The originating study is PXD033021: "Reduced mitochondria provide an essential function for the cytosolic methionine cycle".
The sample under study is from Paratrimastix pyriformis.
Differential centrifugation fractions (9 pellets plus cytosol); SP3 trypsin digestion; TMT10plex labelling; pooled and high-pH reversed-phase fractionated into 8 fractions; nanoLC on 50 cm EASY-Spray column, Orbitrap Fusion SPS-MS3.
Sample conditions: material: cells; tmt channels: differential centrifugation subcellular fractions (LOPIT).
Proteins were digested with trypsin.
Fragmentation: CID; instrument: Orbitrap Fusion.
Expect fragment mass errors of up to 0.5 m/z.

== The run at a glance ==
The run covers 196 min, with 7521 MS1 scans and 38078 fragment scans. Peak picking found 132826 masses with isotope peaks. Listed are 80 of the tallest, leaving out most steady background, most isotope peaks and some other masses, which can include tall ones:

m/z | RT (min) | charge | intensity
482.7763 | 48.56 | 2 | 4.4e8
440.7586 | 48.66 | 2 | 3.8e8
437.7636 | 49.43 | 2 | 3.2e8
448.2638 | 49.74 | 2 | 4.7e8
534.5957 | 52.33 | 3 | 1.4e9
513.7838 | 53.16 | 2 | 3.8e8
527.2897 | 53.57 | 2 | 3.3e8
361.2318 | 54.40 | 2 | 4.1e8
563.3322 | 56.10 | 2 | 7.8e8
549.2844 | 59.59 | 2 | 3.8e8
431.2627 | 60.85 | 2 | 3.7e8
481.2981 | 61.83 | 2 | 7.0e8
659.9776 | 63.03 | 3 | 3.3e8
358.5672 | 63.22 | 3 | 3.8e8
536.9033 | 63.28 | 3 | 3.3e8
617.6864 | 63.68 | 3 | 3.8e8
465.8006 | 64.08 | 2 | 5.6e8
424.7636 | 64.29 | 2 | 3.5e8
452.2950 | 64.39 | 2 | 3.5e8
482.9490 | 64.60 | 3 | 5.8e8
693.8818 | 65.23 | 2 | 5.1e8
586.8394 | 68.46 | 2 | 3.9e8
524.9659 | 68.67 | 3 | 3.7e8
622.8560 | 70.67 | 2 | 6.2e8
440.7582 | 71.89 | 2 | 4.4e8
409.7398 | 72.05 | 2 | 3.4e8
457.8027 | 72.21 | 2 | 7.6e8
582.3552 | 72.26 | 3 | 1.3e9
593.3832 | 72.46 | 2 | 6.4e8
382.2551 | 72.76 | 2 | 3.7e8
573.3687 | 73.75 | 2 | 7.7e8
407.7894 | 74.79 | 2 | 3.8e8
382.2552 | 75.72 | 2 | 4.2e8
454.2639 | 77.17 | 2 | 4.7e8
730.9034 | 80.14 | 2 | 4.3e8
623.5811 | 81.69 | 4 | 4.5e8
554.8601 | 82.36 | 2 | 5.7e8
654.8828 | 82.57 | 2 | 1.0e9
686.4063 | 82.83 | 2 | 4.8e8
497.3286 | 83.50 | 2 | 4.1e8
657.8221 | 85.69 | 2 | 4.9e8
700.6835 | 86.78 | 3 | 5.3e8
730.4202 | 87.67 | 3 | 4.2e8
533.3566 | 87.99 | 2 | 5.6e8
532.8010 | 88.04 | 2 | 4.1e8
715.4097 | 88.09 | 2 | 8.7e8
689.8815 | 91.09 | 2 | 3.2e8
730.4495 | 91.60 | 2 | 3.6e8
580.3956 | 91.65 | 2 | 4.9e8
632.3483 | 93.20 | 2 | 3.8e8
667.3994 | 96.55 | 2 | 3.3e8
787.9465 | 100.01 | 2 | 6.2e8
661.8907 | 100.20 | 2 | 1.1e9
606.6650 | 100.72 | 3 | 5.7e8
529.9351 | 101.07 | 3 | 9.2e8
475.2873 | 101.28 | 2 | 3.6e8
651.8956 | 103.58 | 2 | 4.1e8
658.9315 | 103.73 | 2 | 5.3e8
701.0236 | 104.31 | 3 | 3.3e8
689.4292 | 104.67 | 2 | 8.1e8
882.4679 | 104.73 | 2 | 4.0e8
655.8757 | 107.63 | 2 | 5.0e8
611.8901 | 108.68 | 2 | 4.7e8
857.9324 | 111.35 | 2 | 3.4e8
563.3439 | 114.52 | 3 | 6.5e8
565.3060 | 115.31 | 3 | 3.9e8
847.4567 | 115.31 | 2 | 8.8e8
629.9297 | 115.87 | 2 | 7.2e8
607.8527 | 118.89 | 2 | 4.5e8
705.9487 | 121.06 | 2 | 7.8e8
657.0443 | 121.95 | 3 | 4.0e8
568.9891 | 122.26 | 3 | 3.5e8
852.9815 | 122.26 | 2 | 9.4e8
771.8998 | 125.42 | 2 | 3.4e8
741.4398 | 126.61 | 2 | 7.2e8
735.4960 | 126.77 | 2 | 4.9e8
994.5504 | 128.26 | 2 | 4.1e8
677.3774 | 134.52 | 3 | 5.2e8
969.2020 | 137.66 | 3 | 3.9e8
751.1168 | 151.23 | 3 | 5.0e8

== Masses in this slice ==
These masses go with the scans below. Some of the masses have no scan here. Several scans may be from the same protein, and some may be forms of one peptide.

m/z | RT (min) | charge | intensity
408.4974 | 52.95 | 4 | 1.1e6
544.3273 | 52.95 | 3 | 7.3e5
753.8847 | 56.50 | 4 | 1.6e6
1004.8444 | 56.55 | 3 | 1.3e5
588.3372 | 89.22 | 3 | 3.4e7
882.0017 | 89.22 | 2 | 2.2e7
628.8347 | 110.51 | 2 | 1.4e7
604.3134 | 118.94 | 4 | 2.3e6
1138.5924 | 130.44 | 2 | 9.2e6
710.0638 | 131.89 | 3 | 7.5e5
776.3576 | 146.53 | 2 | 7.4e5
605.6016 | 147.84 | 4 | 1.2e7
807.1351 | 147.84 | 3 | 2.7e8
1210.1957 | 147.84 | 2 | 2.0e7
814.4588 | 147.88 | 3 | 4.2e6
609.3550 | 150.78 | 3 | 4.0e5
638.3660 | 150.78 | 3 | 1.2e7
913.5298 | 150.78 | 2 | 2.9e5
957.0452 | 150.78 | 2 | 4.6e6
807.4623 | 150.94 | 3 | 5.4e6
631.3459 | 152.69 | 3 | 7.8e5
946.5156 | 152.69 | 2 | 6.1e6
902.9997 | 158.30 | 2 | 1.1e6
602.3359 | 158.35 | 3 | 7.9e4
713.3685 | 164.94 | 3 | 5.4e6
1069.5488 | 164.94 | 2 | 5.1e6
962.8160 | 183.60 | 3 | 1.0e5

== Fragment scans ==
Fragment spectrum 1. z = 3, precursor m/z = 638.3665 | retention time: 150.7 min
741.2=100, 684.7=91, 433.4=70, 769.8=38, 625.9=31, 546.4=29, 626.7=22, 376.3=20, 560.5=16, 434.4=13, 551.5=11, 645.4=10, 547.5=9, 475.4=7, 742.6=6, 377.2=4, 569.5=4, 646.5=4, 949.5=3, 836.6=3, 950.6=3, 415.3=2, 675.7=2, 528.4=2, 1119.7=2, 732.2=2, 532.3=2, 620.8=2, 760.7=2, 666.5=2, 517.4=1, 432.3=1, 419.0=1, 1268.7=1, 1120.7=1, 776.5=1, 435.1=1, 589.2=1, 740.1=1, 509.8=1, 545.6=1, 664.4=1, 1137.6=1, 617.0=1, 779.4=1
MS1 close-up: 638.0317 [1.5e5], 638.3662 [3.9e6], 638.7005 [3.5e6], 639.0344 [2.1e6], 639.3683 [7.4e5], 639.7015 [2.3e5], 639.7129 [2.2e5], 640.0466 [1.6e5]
Peaks accounted for: 376.3 y1 +K(+229.16), 433.4 y2 +G, 546.4 y3 +I, 645.4 y4 +V, 836.6 b6, 949.5 b7 +L, 475.4 b7^2+, 1137.6 b9 +ST, 569.5 b9^2+, 1268.7 b10 +M, 684.7 b11^2+ +V, 741.2 b12^2+ +I, 769.8 b13^2+ +G, 415.3 y2-18, 560.5 b9-18^2+, 377.2 y1 isotope, 434.4 y2 isotope, 547.5 y3 isotope
Call: (+229.16)-SSIFDGLSTMVIGK(+229.16)
Confidence: 0.99
Protein: Glyceraldehyde-3-phosphate dehydrogenase (GAPDH3, A0SNX1)

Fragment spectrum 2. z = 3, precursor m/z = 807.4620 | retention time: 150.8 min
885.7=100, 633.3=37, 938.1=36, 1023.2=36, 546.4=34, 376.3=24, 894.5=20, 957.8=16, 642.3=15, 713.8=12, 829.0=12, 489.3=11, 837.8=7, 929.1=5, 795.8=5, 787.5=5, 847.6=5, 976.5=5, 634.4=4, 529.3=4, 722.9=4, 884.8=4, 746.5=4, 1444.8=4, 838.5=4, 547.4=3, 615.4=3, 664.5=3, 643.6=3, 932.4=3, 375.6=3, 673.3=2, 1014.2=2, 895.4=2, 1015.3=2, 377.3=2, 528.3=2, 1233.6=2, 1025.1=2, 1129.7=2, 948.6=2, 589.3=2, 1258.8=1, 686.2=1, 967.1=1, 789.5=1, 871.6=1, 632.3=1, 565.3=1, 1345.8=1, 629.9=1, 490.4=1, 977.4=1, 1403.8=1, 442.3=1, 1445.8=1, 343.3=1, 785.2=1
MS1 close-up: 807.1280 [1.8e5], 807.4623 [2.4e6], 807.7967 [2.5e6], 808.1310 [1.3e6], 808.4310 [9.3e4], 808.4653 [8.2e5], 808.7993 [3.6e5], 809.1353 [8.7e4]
Peaks accounted for: 376.3 y1 +K(+229.16), 489.3 y2 +L, 546.4 y3 +G, 633.3 y4 +S, 746.5 y5 +I, 847.6 y6 +T, 976.5 y7 +E, 642.3 b4, 673.3 b10^2+, 1444.8 b11 +V, 722.9 b11^2+, 787.5 b12^2+ +E, 837.8 b13^2+ +T, 894.5 b14^2+ +I, 938.1 b15^2+ +S, 1023.2 b17^2+ +GL, 615.4 y4-18, 664.5 b10-18^2+, 713.8 b11-18^2+, 829.0 b13-18^2+, 885.7 b14-18^2+, 929.1 b15-18^2+, 957.8 b16-18^2+, 377.3 y1 isotope, 490.4 y2 isotope, 547.4 y3 isotope, 634.4 y4 isotope, 977.4 y7 isotope, 1445.8 b11 isotope
Call: (+229.16)-SIVLPFNQ(+0.98)ESVETISGLK(+229.16)
Confidence: 0.50
Competing matches: (+229.16)-SIVLPFN(+0.98)QESVETISGLK(+229.16) (confidence 0.45)
Localization is not certain.
Protein: Uncharacterized protein (PAPYR_6373, A0ABQ8UFF5)

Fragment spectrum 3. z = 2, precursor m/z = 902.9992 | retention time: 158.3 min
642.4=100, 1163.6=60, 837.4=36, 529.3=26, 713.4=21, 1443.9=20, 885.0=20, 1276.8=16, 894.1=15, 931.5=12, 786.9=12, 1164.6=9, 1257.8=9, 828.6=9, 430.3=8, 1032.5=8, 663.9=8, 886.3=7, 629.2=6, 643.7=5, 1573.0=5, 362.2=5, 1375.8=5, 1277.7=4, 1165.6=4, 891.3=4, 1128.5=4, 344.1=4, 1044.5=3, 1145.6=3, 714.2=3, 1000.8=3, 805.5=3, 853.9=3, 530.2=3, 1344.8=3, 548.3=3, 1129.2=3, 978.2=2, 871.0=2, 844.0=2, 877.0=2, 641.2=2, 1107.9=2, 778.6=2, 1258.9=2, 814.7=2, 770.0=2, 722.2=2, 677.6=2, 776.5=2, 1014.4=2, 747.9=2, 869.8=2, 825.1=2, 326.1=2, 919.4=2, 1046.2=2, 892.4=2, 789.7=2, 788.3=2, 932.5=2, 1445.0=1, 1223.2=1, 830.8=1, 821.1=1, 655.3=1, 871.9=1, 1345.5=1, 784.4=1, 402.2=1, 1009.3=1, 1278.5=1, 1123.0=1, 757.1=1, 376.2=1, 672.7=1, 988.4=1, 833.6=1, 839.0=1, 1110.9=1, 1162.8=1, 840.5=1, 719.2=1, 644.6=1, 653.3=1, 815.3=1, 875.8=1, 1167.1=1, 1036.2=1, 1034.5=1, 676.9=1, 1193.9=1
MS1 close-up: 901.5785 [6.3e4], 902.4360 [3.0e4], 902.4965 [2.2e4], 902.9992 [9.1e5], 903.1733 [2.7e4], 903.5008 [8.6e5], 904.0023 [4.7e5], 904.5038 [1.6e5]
Peaks accounted for: 362.2 y3 +ETI, 548.3 y5 +SV, 805.5 y7 +QE, 1163.6 y10 +PFN, 1276.8 y11 +L, 1375.8 y12 +V, 430.3 b2 +(+229.16)-SI, 529.3 b3 +V, 642.4 b4 +L, 1000.8 b7 +PFN, 1257.8 b9 +QE, 1344.8 b10 +S, 1443.9 b11 +V, 1573.0 b12 +E, 1145.6 y10-18, 894.1 prec-18^2+, 1164.6 y10 isotope, 1258.9 b9 isotope, 1277.7 y11 isotope, 1445.0 b11 isotope
Call: (+229.16)-SIVLPFNQESVETI
Confidence: 0.99
Protein: Uncharacterized protein (PAPYR_6373, A0ABQ8UFF5)

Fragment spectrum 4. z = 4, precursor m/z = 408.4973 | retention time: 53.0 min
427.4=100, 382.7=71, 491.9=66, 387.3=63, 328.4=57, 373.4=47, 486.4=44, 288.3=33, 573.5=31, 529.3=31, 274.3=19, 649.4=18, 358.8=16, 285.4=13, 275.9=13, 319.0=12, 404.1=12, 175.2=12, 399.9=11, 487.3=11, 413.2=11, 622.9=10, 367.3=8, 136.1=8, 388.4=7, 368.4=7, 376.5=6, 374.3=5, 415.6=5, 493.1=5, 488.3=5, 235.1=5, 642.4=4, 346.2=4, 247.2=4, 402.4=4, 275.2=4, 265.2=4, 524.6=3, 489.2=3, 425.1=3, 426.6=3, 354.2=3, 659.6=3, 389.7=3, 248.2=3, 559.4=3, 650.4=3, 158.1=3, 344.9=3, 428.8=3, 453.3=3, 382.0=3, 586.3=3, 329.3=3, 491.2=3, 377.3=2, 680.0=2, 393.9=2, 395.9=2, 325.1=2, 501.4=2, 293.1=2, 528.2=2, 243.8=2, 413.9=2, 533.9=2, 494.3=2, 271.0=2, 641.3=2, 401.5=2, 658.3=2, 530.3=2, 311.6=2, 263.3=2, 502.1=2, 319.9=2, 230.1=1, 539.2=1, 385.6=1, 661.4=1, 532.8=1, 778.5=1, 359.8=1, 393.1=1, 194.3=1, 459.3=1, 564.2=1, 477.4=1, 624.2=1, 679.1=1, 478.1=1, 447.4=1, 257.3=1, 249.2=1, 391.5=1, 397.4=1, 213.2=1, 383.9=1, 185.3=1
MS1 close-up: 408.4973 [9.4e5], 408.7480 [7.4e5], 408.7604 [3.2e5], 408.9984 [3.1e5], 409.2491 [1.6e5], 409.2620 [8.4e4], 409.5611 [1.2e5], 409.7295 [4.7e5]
Peaks accounted for: 175.2 y1 +R, 274.3 y2 +V, 387.3 y3 +L, 486.4 y4 +V, 649.4 y5 +Y, 358.8 b2^2+ +(+229.16)-EK(+229.16), 427.4 b3^2+ +H, 491.9 b4^2+ +E, 328.4 b4^3+, 573.5 b5^2+ +Y, 382.7 b5^3+, 622.9 b6^2+ +V, 404.1 prec-18^4+, 136.1 Imm-Y, 388.4 y3 isotope, 487.3 y4 isotope, 650.4 y5 isotope
Call: (+229.16)-EK(+229.16)HEYVLVR
Confidence: 0.99
Protein: Uncharacterized protein (PAPYR_6373, A0ABQ8UFF5)

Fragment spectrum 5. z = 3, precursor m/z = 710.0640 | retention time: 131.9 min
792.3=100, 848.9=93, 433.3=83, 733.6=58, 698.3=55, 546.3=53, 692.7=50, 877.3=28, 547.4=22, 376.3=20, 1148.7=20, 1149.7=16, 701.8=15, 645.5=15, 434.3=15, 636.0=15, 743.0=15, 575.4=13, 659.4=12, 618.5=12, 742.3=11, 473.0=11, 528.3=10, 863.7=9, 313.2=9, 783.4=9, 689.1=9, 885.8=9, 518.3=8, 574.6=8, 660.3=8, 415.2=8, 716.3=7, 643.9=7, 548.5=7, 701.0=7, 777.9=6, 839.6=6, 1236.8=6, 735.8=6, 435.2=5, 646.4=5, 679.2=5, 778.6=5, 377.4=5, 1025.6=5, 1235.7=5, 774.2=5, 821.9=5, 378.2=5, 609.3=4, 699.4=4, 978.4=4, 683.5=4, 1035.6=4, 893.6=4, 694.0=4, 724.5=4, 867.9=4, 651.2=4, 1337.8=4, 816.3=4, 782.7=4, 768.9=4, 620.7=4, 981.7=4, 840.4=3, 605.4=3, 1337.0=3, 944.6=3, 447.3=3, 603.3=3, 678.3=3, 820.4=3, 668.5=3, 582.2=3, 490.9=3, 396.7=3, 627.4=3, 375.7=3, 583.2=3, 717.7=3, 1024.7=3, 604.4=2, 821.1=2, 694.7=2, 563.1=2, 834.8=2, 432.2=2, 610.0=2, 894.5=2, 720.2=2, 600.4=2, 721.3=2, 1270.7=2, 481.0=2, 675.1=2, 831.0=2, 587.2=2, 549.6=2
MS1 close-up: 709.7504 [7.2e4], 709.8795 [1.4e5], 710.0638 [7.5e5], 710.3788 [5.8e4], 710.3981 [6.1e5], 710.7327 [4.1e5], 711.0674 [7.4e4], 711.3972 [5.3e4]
Compared with scan 1, the neutral mass is about 215.09 Da heavier. Shared peaks include that scan's y1, y2, y3 and y4. Moved by the same mass, divided by the ion's charge: scan 1's b11^2+ to 792.3 (b13^2+ here), b12^2+ to 848.9 (b14^2+ here).
Peaks accounted for: 376.3 y1 +K(+229.16), 433.3 y2 +G, 546.3 y3 +I, 645.5 y4 +V, 893.6 y6 +TM(+15.99), 885.8 y15^2+, 603.3 b4, 716.3 b5 +I, 1035.6 b8 +FDG, 518.3 b8^2+, 1148.7 b9 +L, 574.6 b9^2+, 1235.7 b10 +S, 618.5 b10^2+, 742.3 b12^2+ +TM(+15.99), 792.3 b13^2+ +V, 848.9 b14^2+ +I, 415.2 y2-18, 528.3 y3-18, 627.4 y4-18, 733.6 b12-18^2+, 783.4 b13-18^2+ or b13-17^2+, 877.3 b15^2+ or y15-18^2+, 377.4 y1 isotope, 434.3 y2 isotope, 646.4 y4 isotope, 894.5 y6 isotope, 1149.7 b9 isotope
Call: (+229.16)-QASSIFDGLSTM(+15.99)VIGK(+229.16)
Confidence: 0.99
Protein: Glyceraldehyde-3-phosphate dehydrogenase (GAPDH3, A0SNX1)

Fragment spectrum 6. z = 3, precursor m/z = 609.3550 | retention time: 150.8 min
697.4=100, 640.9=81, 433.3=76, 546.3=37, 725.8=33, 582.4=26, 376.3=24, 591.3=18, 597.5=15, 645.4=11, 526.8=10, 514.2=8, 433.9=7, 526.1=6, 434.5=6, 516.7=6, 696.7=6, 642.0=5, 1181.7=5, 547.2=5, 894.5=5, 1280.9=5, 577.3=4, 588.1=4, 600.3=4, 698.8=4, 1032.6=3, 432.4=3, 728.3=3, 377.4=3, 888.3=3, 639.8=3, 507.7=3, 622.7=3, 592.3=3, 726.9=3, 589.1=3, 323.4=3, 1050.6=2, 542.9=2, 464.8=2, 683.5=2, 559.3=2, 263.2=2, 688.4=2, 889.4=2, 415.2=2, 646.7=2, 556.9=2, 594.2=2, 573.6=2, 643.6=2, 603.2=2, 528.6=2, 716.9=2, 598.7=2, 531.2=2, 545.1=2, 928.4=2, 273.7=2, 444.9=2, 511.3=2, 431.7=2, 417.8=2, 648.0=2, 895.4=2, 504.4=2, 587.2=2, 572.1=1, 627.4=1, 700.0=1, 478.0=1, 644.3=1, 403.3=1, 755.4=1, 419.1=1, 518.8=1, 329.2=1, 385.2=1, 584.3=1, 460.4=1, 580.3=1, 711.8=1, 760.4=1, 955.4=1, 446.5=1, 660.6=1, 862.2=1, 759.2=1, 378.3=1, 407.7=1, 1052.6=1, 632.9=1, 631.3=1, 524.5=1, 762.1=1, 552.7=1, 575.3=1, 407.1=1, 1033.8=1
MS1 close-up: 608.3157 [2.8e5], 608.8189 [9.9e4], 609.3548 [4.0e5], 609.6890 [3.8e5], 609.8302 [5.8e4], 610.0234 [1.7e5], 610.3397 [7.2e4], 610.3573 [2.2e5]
Compared with scan 1, this peptide measures about 87.03 Da lighter. The two peak together, so the shorter may have broken off the longer in the ion source. Recurring here: that scan's y1, y2, y3 and y4. Shifted by that mass, divided by the ion's charge: that scan's b9 to 1050.6 (b8 here), b10 to 1181.7 (b9 here), b11^2+ to 640.9 (b10^2+ here), b12^2+ to 697.4 (b11^2+ here), b13^2+ to 725.8 (b12^2+ here).
Peaks accounted for: 376.3 y1 +K(+229.16), 433.3 y2 +G, 546.3 y3 +I, 645.4 y4 +V, 323.4 y4^2+, 698.8 y11^2+, 577.3 b3 +(+229.16)-SIF, 1050.6 b8, 1181.7 b9 +M, 591.3 b9^2+, 640.9 b10^2+ +V, 697.4 b11^2+ +I, 725.8 b12^2+ +G, 415.2 y2-18, 1032.6 b8-18, 516.7 b8-18^2+, 582.4 b9-18^2+, 688.4 b11-18^2+, 377.4 y1 isotope, 547.2 y3 isotope, 1033.8 b8-18 isotope
Call: (+229.16)-SIFDGLSTMVIGK(+229.16)
Confidence: 0.99
Protein: Glyceraldehyde-3-phosphate dehydrogenase (GAPDH3, A0SNX1)

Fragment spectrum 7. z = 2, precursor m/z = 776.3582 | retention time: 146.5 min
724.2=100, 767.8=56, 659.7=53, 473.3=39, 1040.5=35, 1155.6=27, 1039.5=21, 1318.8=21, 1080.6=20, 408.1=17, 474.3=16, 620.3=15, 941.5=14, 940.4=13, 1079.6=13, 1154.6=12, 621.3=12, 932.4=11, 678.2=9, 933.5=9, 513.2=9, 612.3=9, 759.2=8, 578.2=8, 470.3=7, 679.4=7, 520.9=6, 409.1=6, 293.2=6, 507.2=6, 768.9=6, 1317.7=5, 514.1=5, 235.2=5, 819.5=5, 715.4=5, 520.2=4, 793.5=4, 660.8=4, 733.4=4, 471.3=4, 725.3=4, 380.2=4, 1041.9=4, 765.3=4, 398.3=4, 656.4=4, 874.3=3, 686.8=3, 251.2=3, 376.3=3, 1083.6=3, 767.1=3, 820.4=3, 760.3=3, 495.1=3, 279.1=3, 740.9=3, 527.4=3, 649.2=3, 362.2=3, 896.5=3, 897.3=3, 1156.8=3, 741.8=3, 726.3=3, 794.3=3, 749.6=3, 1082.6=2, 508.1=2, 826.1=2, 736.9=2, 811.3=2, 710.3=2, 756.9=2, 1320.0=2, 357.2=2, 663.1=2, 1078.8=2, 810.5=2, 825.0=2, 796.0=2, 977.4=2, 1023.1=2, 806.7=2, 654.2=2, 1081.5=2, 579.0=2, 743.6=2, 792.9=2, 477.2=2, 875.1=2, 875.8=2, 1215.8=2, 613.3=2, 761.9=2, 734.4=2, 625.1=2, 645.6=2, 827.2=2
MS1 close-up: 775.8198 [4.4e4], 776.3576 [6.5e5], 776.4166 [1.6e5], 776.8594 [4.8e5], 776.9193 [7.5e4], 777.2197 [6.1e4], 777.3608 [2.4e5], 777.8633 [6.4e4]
Peaks accounted for: 235.2 y2 +ES, 398.3 y3 +Y, 513.2 y4 +D, 612.3 y5 +V, 759.2 y6 +F, 874.3 y7 +D, 678.2 b4, 793.5 b5 +D, 940.4 b6 +F, 1039.5 b7 +V, 1154.6 b8 +D, 1317.7 b9 +Y, 380.2 y3-18, 495.1 y4-18, 613.3 y5 isotope, 760.3 y6 isotope
Call: (+229.16)-SFDVDFVDYES
Confidence: 0.99
Protein: Uncharacterized protein (PAPYR_6373, A0ABQ8UFF5)

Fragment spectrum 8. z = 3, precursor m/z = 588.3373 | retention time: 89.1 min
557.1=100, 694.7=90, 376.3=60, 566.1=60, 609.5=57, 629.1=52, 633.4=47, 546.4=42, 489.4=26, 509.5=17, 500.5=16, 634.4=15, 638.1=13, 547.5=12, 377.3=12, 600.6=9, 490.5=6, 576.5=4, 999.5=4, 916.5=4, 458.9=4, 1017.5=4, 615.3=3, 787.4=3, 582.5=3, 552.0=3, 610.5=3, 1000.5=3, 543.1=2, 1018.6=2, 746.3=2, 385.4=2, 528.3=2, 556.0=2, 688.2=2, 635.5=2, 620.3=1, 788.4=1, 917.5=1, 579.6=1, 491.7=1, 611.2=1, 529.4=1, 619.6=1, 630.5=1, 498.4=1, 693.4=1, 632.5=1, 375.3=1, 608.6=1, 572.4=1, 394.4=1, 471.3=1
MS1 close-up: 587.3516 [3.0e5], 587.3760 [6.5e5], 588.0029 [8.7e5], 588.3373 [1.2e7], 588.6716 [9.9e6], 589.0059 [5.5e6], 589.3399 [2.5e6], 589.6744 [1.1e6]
Peaks accounted for: 376.3 y1 +K(+229.16), 489.4 y2 +L, 546.4 y3 +G, 633.4 y4 +S, 787.4 b5, 916.5 b6 +E, 458.9 b6^2+, 1017.5 b7 +T, 509.5 b7^2+, 566.1 b8^2+ +I, 609.5 b9^2+ +S, 638.1 b10^2+ +G, 694.7 b11^2+ +L, 615.3 y4-18, 999.5 b7-18, 500.5 b7-18^2+, 557.1 b8-18^2+, 600.6 b9-18^2+, 629.1 b10-18^2+, 377.3 y1 isotope, 490.5 y2 isotope, 547.5 y3 isotope, 634.4 y4 isotope, 788.4 b5 isotope, 917.5 b6 isotope, 1018.6 b7 isotope
Call: (+229.16)-NQESVETISGLK(+229.16)
Confidence: 0.99
Protein: Uncharacterized protein (PAPYR_6373, A0ABQ8UFF5)

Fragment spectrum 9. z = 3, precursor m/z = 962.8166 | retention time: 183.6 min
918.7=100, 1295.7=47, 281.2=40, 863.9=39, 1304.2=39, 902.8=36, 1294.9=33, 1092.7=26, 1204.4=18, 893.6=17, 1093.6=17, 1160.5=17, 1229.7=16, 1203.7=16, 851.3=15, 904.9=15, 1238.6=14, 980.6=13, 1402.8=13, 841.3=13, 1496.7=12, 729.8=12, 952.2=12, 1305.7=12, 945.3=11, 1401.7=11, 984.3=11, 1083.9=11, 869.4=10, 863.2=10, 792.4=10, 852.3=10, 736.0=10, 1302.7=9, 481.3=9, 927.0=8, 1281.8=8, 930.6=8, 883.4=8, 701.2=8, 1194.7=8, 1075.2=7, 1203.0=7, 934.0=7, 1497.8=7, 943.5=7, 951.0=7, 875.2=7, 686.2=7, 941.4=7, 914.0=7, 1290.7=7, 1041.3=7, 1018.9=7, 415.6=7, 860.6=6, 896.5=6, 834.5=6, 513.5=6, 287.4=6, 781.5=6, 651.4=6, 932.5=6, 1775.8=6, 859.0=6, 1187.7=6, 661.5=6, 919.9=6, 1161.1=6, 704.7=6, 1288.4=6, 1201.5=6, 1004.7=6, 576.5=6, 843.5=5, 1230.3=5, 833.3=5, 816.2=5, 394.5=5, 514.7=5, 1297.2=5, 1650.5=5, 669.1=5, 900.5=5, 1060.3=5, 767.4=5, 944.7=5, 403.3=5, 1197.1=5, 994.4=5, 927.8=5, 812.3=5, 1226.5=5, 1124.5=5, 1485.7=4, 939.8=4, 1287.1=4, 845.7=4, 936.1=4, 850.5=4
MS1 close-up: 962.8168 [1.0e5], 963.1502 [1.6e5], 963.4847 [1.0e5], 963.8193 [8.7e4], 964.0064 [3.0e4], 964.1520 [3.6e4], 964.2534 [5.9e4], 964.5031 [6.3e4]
Peaks accounted for: 281.2 y2 +FD, 481.3 y4 +SI, 767.4 y7 +QAS, 984.3 y9 +GC(+57.02), 1485.7 y14, 513.5 b3 +(+229.16)-GIL, 1092.7 b8, 1302.7 b10 +PI, 1401.7 b11 +V, 902.8 b15^2+, 952.2 b16^2+ +V, 980.6 b17^2+ +G, 1124.5 b19^2+ +C(+57.02)Q, 1160.5 b20^2+ +A, 1203.7 b21^2+ +S, 736.0 b12-18^2+, 893.6 b15-18^2+, 1294.9 b23-18^2+, 1238.6 b22-18^2+ or b22-17^2+, 1093.6 b8 isotope
Call: (+229.16)-GILDYTAEPIVSSDIVGC(+57.02)QASSIFD
Confidence: 0.90
Protein: Glyceraldehyde-3-phosphate dehydrogenase (GAPDH3, A0SNX1)

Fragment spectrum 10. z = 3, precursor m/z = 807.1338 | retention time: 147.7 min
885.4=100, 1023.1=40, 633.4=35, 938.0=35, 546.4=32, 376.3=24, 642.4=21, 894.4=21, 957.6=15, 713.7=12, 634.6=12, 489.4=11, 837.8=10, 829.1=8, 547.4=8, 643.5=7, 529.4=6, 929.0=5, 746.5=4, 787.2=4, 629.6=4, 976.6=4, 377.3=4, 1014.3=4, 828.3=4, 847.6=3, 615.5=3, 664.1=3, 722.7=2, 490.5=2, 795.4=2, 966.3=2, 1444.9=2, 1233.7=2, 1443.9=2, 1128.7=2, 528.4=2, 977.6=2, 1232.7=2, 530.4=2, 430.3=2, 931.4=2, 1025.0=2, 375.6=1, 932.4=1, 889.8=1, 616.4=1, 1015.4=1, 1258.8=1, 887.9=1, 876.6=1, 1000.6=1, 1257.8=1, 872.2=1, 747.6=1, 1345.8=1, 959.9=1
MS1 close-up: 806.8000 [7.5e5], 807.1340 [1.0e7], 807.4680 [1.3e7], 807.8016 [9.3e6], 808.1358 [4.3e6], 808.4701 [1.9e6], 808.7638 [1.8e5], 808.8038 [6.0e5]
Compared with scan 3, the neutral mass is about 614.40 Da heavier. The peaks in common include scan 3's b2, b4 and b9. Moved by the same mass: that scan's y3 to 976.6 (y7 here).
Peaks accounted for: 376.3 y1 +K(+229.16), 489.4 y2 +L, 546.4 y3 +G, 633.4 y4 +S, 746.5 y5 +I, 847.6 y6 +T, 976.6 y7 +E, 430.3 b2 +(+229.16)-SI, 642.4 b4 +VL, 1128.7 b8, 1257.8 b9 +E, 629.6 b9^2+, 722.7 b11^2+ +SV, 787.2 b12^2+ +E, 837.8 b13^2+ +T, 894.4 b14^2+ +I, 938.0 b15^2+ +S, 966.3 b16^2+ +G, 615.5 y4-18, 664.1 b10-18^2+, 713.7 b11-18^2+, 885.4 b14-18^2+, 377.3 y1 isotope, 490.5 y2 isotope, 547.4 y3 isotope, 616.4 y4-18 isotope, 634.6 y4 isotope, 643.5 b4 isotope, 747.6 y5 isotope, 977.6 y7 isotope
Call: (+229.16)-SIVLPFNQESVETISGLK(+229.16)
Confidence: 0.99
Protein: Uncharacterized protein (PAPYR_6373, A0ABQ8UFF5)

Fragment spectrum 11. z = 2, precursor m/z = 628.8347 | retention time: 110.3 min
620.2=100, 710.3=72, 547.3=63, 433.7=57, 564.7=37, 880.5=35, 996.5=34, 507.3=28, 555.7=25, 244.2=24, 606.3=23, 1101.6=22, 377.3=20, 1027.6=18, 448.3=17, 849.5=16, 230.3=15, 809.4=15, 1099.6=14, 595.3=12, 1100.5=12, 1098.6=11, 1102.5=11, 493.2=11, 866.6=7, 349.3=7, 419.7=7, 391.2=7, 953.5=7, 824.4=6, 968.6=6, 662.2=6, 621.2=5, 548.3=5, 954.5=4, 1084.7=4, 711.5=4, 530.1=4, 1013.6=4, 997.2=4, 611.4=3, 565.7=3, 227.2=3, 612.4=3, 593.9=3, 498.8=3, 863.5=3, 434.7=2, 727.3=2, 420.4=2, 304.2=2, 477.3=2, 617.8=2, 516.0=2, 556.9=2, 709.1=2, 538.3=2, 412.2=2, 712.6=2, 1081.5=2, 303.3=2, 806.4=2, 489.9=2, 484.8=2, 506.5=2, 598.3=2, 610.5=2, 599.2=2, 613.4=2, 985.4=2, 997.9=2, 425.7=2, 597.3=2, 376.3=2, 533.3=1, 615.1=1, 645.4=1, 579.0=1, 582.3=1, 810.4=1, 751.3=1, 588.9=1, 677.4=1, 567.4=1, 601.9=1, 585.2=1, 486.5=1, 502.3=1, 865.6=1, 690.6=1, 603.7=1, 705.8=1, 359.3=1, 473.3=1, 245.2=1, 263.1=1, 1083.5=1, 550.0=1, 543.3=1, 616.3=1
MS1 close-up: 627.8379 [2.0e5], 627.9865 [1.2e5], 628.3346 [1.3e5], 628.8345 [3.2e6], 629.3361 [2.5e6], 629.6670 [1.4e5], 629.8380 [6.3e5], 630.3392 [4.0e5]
Peaks accounted for: 244.2 y2 +PQ, 391.2 y3 +F, 547.3 y4 +R, 809.4 y6 +FD, 880.5 y7 +A, 377.3 b1 +(+229.16)-F, 448.3 b2 +A, 595.3 b3 +F, 710.3 b4 +D, 866.6 b5 +R, 433.7 b5^2+, 1013.6 b6 +F, 507.3 b6^2+, 555.7 b7^2+ +P, 863.5 y7-17, 849.5 b5-17, 996.5 b6-17, 349.3 a1, 420.4 a2, 620.2 prec-18^2+, 548.3 y4 isotope, 711.5 b4 isotope, 810.4 y6 isotope
Call: (+229.16)-FAFDRFPQ
Confidence: 0.99
Protein: Glyceraldehyde-3-phosphate dehydrogenase (GAPDH3, A0SNX1)

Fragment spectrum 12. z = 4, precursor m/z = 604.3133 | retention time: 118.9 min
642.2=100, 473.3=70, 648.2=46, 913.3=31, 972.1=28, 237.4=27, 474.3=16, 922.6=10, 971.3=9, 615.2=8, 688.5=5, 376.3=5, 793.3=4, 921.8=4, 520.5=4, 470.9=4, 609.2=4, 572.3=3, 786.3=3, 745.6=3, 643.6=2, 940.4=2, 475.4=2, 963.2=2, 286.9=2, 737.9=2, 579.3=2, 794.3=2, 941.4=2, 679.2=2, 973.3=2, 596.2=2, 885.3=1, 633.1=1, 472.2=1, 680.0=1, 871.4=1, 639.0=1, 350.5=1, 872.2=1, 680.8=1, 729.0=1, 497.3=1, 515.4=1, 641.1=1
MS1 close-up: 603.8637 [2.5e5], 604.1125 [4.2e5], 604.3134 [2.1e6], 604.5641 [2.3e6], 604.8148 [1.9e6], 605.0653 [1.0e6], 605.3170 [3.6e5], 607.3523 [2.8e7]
Peaks accounted for: 376.3 y1 +K(+229.16), 473.3 y2 +P, 237.4 y2^2+, 572.3 y3 +V, 286.9 y3^2+, 688.5 y10^2+, 793.3 b5, 940.4 b6 +F, 921.8 b14^2+, 971.3 b15^2+ +V, 913.3 b14-18^2+ or b14-17^2+, 474.3 y2 isotope, 794.3 b5 isotope, 941.4 b6 isotope
Call: (+229.16)-SFDVDFVDYESHATVPK(+229.16)
Confidence: 0.99
Protein: Uncharacterized protein (PAPYR_6373, A0ABQ8UFF5)

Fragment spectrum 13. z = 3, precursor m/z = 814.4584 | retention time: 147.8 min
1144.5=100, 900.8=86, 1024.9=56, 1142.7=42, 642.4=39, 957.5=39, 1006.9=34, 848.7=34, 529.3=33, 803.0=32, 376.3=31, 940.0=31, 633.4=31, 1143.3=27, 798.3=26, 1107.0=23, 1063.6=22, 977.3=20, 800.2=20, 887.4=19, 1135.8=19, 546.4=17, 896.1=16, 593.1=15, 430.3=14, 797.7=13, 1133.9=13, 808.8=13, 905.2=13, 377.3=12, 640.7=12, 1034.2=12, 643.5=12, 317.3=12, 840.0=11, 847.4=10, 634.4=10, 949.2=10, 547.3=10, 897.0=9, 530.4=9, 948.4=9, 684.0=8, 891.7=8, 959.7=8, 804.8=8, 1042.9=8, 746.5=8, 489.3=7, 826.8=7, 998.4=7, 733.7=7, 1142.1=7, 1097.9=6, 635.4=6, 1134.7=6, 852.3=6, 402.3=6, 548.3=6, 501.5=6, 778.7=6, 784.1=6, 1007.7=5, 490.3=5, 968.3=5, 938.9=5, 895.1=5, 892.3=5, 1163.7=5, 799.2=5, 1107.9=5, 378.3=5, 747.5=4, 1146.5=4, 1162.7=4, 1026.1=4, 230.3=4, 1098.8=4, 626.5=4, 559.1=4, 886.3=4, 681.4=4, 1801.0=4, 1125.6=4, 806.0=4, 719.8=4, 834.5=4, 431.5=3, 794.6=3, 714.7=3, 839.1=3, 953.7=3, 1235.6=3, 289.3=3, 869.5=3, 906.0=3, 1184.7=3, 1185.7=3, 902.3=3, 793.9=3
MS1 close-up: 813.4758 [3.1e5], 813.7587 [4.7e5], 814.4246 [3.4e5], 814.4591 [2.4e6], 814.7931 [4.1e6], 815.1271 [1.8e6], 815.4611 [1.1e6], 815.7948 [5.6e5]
Relative to scan 10, this peptide measures about 21.97 Da heavier. Shared peaks include scan 10's b2, b4, y1, y2, y3, y4, y5 and y6. Moved by the same mass, divided by the ion's charge: scan 10's b12^2+ to 798.3, b13^2+ to 848.7, b14^2+ to 905.2, b16^2+ to 977.3.
Peaks accounted for: 376.3 y1 +K(+229.16), 489.3 y2 +L, 546.4 y3 +G, 633.4 y4 +S, 746.5 y5 +I, 847.4 y6 +T, 1184.7 y9 +SVE(+21.98), 593.1 y9^2+, 900.8 y14^2+, 957.5 y15^2+ +L, 1006.9 y16^2+ +V, 430.3 b2 +(+229.16)-SI, 529.3 b3 +V, 642.4 b4 +L, 798.3 b12^2+, 848.7 b13^2+ +T, 905.2 b14^2+ +I, 977.3 b16^2+ +SG, 891.7 y14-18^2+, 896.1 b14-18^2+, 289.3 a1, 402.3 a2, 317.3 b1 or y4^2+, 808.8 prec-18^3+, 530.4 b3 isotope, 634.4 y4 isotope, 643.5 b4 isotope, 747.5 y5 isotope
Call: (+229.16)-SIVLPFNQESVETISGLK(+229.16) with a sodium ion in place of a proton (+21.982 Da); the site is not settled
Confidence: 0.90
Protein: Uncharacterized protein (PAPYR_6373, A0ABQ8UFF5)

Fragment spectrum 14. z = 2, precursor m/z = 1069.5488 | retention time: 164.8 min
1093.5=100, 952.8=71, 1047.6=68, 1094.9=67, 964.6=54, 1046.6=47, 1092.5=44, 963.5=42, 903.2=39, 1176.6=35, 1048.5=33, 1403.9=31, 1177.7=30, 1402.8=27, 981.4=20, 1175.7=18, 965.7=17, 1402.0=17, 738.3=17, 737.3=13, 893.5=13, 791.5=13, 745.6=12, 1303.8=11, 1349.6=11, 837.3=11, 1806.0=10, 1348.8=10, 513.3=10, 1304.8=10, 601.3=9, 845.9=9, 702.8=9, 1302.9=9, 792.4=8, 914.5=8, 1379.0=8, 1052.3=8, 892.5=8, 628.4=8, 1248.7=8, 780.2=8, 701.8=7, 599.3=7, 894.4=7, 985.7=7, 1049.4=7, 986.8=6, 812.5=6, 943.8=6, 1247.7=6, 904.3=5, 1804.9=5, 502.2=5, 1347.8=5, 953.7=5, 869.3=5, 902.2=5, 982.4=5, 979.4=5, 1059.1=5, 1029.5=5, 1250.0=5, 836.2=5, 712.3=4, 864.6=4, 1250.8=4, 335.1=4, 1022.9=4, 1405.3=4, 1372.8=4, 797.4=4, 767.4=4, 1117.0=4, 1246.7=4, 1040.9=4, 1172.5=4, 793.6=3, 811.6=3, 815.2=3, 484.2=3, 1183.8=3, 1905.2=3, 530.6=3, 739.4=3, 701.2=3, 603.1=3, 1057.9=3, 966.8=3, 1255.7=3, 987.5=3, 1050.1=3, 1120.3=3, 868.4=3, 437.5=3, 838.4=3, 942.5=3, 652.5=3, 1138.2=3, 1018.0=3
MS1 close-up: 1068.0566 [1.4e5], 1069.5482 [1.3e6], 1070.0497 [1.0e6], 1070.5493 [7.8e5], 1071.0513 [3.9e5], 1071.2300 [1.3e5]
Relative to scan 9, the neutral mass is about 748.34 Da lighter. Recurring here: scan 9's b3, b8, b10 and b11. Shifted by that mass: that scan's y14 to 737.3 (y7 here).
Peaks accounted for: 335.1 y3 +VGC(+57.02), 737.3 y7, 836.2 y8 +V, 1046.6 y10 +PI, 1175.7 y11 +E, 1246.7 y12 +A, 1347.8 y13 +T, 513.3 b3 +(+229.16)-GIL, 628.4 b4 +D, 791.5 b5 +Y, 892.5 b6 +T, 963.5 b7 +A, 1092.5 b8 +E, 1302.9 b10 +PI, 1402.0 b11 +V, 864.6 a6, 792.4 b5 isotope
Call: (+229.16)-GILDYTAEPIVSSDIVGC(+57.02)
Confidence: 0.90
Protein: Glyceraldehyde-3-phosphate dehydrogenase (GAPDH3, A0SNX1)

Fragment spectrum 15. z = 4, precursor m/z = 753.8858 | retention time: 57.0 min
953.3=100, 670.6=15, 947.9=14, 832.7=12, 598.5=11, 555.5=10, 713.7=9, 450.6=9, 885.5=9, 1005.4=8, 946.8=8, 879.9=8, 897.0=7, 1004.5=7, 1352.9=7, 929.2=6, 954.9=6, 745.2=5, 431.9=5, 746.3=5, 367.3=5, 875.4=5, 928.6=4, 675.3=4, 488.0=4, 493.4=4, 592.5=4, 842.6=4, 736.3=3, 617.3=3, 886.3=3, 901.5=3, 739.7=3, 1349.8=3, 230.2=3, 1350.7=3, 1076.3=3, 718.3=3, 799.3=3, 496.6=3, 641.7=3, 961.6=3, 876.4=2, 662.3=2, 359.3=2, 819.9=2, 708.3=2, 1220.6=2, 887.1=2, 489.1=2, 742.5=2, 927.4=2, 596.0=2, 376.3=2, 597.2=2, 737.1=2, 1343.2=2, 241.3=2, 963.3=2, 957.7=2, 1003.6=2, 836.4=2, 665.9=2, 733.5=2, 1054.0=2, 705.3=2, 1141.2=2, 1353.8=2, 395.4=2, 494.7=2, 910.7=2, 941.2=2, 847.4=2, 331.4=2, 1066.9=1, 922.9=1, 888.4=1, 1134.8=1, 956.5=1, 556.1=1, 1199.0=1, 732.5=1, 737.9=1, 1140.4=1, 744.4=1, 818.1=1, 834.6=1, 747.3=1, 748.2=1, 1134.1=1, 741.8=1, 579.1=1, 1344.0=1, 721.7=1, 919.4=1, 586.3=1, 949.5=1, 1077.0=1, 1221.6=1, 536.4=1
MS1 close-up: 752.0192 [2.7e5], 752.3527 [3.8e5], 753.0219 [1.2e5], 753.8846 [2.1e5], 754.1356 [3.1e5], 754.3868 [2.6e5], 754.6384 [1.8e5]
Peaks accounted for: 376.3 y1 +K(+229.16), 367.3 y2^2+ +K(+229.16), 431.9 y3^2+ +E, 832.7 y8^2+, 555.5 y8^3+, 897.0 y9^2+ +E, 598.5 y9^3+, 961.6 y10^2+ +E, 1005.4 y11^2+ +S, 670.6 y11^3+, 713.7 y12^3+ +E, 885.5 y16^3+, 617.3 b3 +(+229.16)-EEE, 875.4 b5 +EE, 1004.5 b6 +E, 1220.6 b8 +SE, 1076.3 b14^2+, 953.3 y10-17^2+, 876.4 b5 isotope, 1221.6 b8 isotope
Call: (+229.16)-EEEEEESEEGEEK(+229.16)EEK(+229.16)K(+229.16)
Confidence: 0.99
Protein: Uncharacterized protein (PAPYR_6373, A0ABQ8UFF5)

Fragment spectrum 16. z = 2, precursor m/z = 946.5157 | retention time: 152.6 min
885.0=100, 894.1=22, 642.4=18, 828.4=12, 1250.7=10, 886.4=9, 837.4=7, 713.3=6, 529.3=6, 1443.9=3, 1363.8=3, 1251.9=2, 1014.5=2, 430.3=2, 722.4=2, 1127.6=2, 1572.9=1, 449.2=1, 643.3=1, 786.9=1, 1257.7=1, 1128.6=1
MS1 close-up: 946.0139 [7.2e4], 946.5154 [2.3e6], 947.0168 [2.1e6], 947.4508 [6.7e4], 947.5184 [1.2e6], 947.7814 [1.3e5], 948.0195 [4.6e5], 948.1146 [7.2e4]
Compared with scan 3, the neutral mass is about 87.03 Da heavier. Recurring here: that scan's b2, b3, b4, b9, b11 and b12. Shifted by that mass: that scan's y3 to 449.2 (y4 here), y10 to 1250.7 (y11 here), y11 to 1363.8 (y12 here).
Peaks accounted for: 449.2 y4, 1250.7 y11, 1363.8 y12 +L, 430.3 b2 +(+229.16)-SI, 529.3 b3 +V, 642.4 b4 +L, 886.4 b6 +PF, 1257.7 b9 +NQE, 1443.9 b11 +SV, 1572.9 b12 +E, 643.3 b4 isotope, 1251.9 y11 isotope
Call: (+229.16)-SIVLPFNQESVETIS
Confidence: 0.99
Protein: Uncharacterized protein (PAPYR_6373, A0ABQ8UFF5)

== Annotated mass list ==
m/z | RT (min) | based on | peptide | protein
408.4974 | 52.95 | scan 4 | (+229.16)-EK(+229.16)HEYVLVR | Uncharacterized protein (A0ABQ8UFF5)
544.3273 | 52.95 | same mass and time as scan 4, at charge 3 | (+229.16)-EK(+229.16)HEYVLVR | Uncharacterized protein (A0ABQ8UFF5)
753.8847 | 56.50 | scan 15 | (+229.16)-EEEEEESEEGEEK(+229.16)EEK(+229.16)K(+229.16) | Uncharacterized protein (A0ABQ8UFF5)
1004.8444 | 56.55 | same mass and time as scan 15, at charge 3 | (+229.16)-EEEEEESEEGEEK(+229.16)EEK(+229.16)K(+229.16) | Uncharacterized protein (A0ABQ8UFF5)
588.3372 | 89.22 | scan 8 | (+229.16)-NQESVETISGLK(+229.16) | Uncharacterized protein (A0ABQ8UFF5)
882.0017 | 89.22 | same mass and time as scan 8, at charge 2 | (+229.16)-NQESVETISGLK(+229.16) | Uncharacterized protein (A0ABQ8UFF5)
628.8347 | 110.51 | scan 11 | (+229.16)-FAFDRFPQ | GAPDH3
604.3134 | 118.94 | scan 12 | (+229.16)-SFDVDFVDYESHATVPK(+229.16) | Uncharacterized protein (A0ABQ8UFF5)
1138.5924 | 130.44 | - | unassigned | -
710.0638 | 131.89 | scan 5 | (+229.16)-QASSIFDGLSTM(+15.99)VIGK(+229.16) | GAPDH3
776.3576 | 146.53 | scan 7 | (+229.16)-SFDVDFVDYES | Uncharacterized protein (A0ABQ8UFF5)
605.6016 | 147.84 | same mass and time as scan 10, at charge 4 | (+229.16)-SIVLPFNQESVETISGLK(+229.16) | Uncharacterized protein (A0ABQ8UFF5)
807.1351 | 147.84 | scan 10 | (+229.16)-SIVLPFNQESVETISGLK(+229.16) | Uncharacterized protein (A0ABQ8UFF5)
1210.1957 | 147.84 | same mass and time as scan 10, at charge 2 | (+229.16)-SIVLPFNQESVETISGLK(+229.16) | Uncharacterized protein (A0ABQ8UFF5)
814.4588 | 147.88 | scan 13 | (+229.16)-SIVLPFNQESVETISGLK(+229.16) plus a sodium ion in place of a proton (+21.982 Da), site not determined | Uncharacterized protein (A0ABQ8UFF5)
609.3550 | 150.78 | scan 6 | (+229.16)-SIFDGLSTMVIGK(+229.16) | GAPDH3
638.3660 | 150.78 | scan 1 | (+229.16)-SSIFDGLSTMVIGK(+229.16) | GAPDH3
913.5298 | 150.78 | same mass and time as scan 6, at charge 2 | (+229.16)-SIFDGLSTMVIGK(+229.16) | GAPDH3
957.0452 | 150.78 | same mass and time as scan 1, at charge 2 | (+229.16)-SSIFDGLSTMVIGK(+229.16) | GAPDH3
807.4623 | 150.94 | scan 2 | (+229.16)-SIVLPFNQ(+0.98)ESVETISGLK(+229.16) (site uncertain) | Uncharacterized protein (A0ABQ8UFF5)
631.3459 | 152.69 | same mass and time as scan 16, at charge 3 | (+229.16)-SIVLPFNQESVETIS | Uncharacterized protein (A0ABQ8UFF5)
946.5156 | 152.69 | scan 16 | (+229.16)-SIVLPFNQESVETIS | Uncharacterized protein (A0ABQ8UFF5)
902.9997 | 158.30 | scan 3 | (+229.16)-SIVLPFNQESVETI | Uncharacterized protein (A0ABQ8UFF5)
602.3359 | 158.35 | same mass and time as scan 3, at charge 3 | (+229.16)-SIVLPFNQESVETI | Uncharacterized protein (A0ABQ8UFF5)
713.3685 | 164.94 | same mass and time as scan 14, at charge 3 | (+229.16)-GILDYTAEPIVSSDIVGC(+57.02) | GAPDH3
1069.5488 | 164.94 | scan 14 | (+229.16)-GILDYTAEPIVSSDIVGC(+57.02) | GAPDH3
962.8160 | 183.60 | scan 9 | (+229.16)-GILDYTAEPIVSSDIVGC(+57.02)QASSIFD | GAPDH3

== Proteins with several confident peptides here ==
- Scans 1, 5, 6, 9, 11 and 14: 6 peptides of Glyceraldehyde-3-phosphate dehydrogenase (GAPDH3, A0SNX1). These scans cover residues 286-319 and 344-351 of its 351 residues.
- Scans 2, 3, 4, 7, 8, 10, 12, 13, 15 and 16: 8 peptides of Uncharacterized protein (PAPYR_6373, A0ABQ8UFF5). These scans cover residues 129-145, 153-161 and 180-214 of its 273 residues.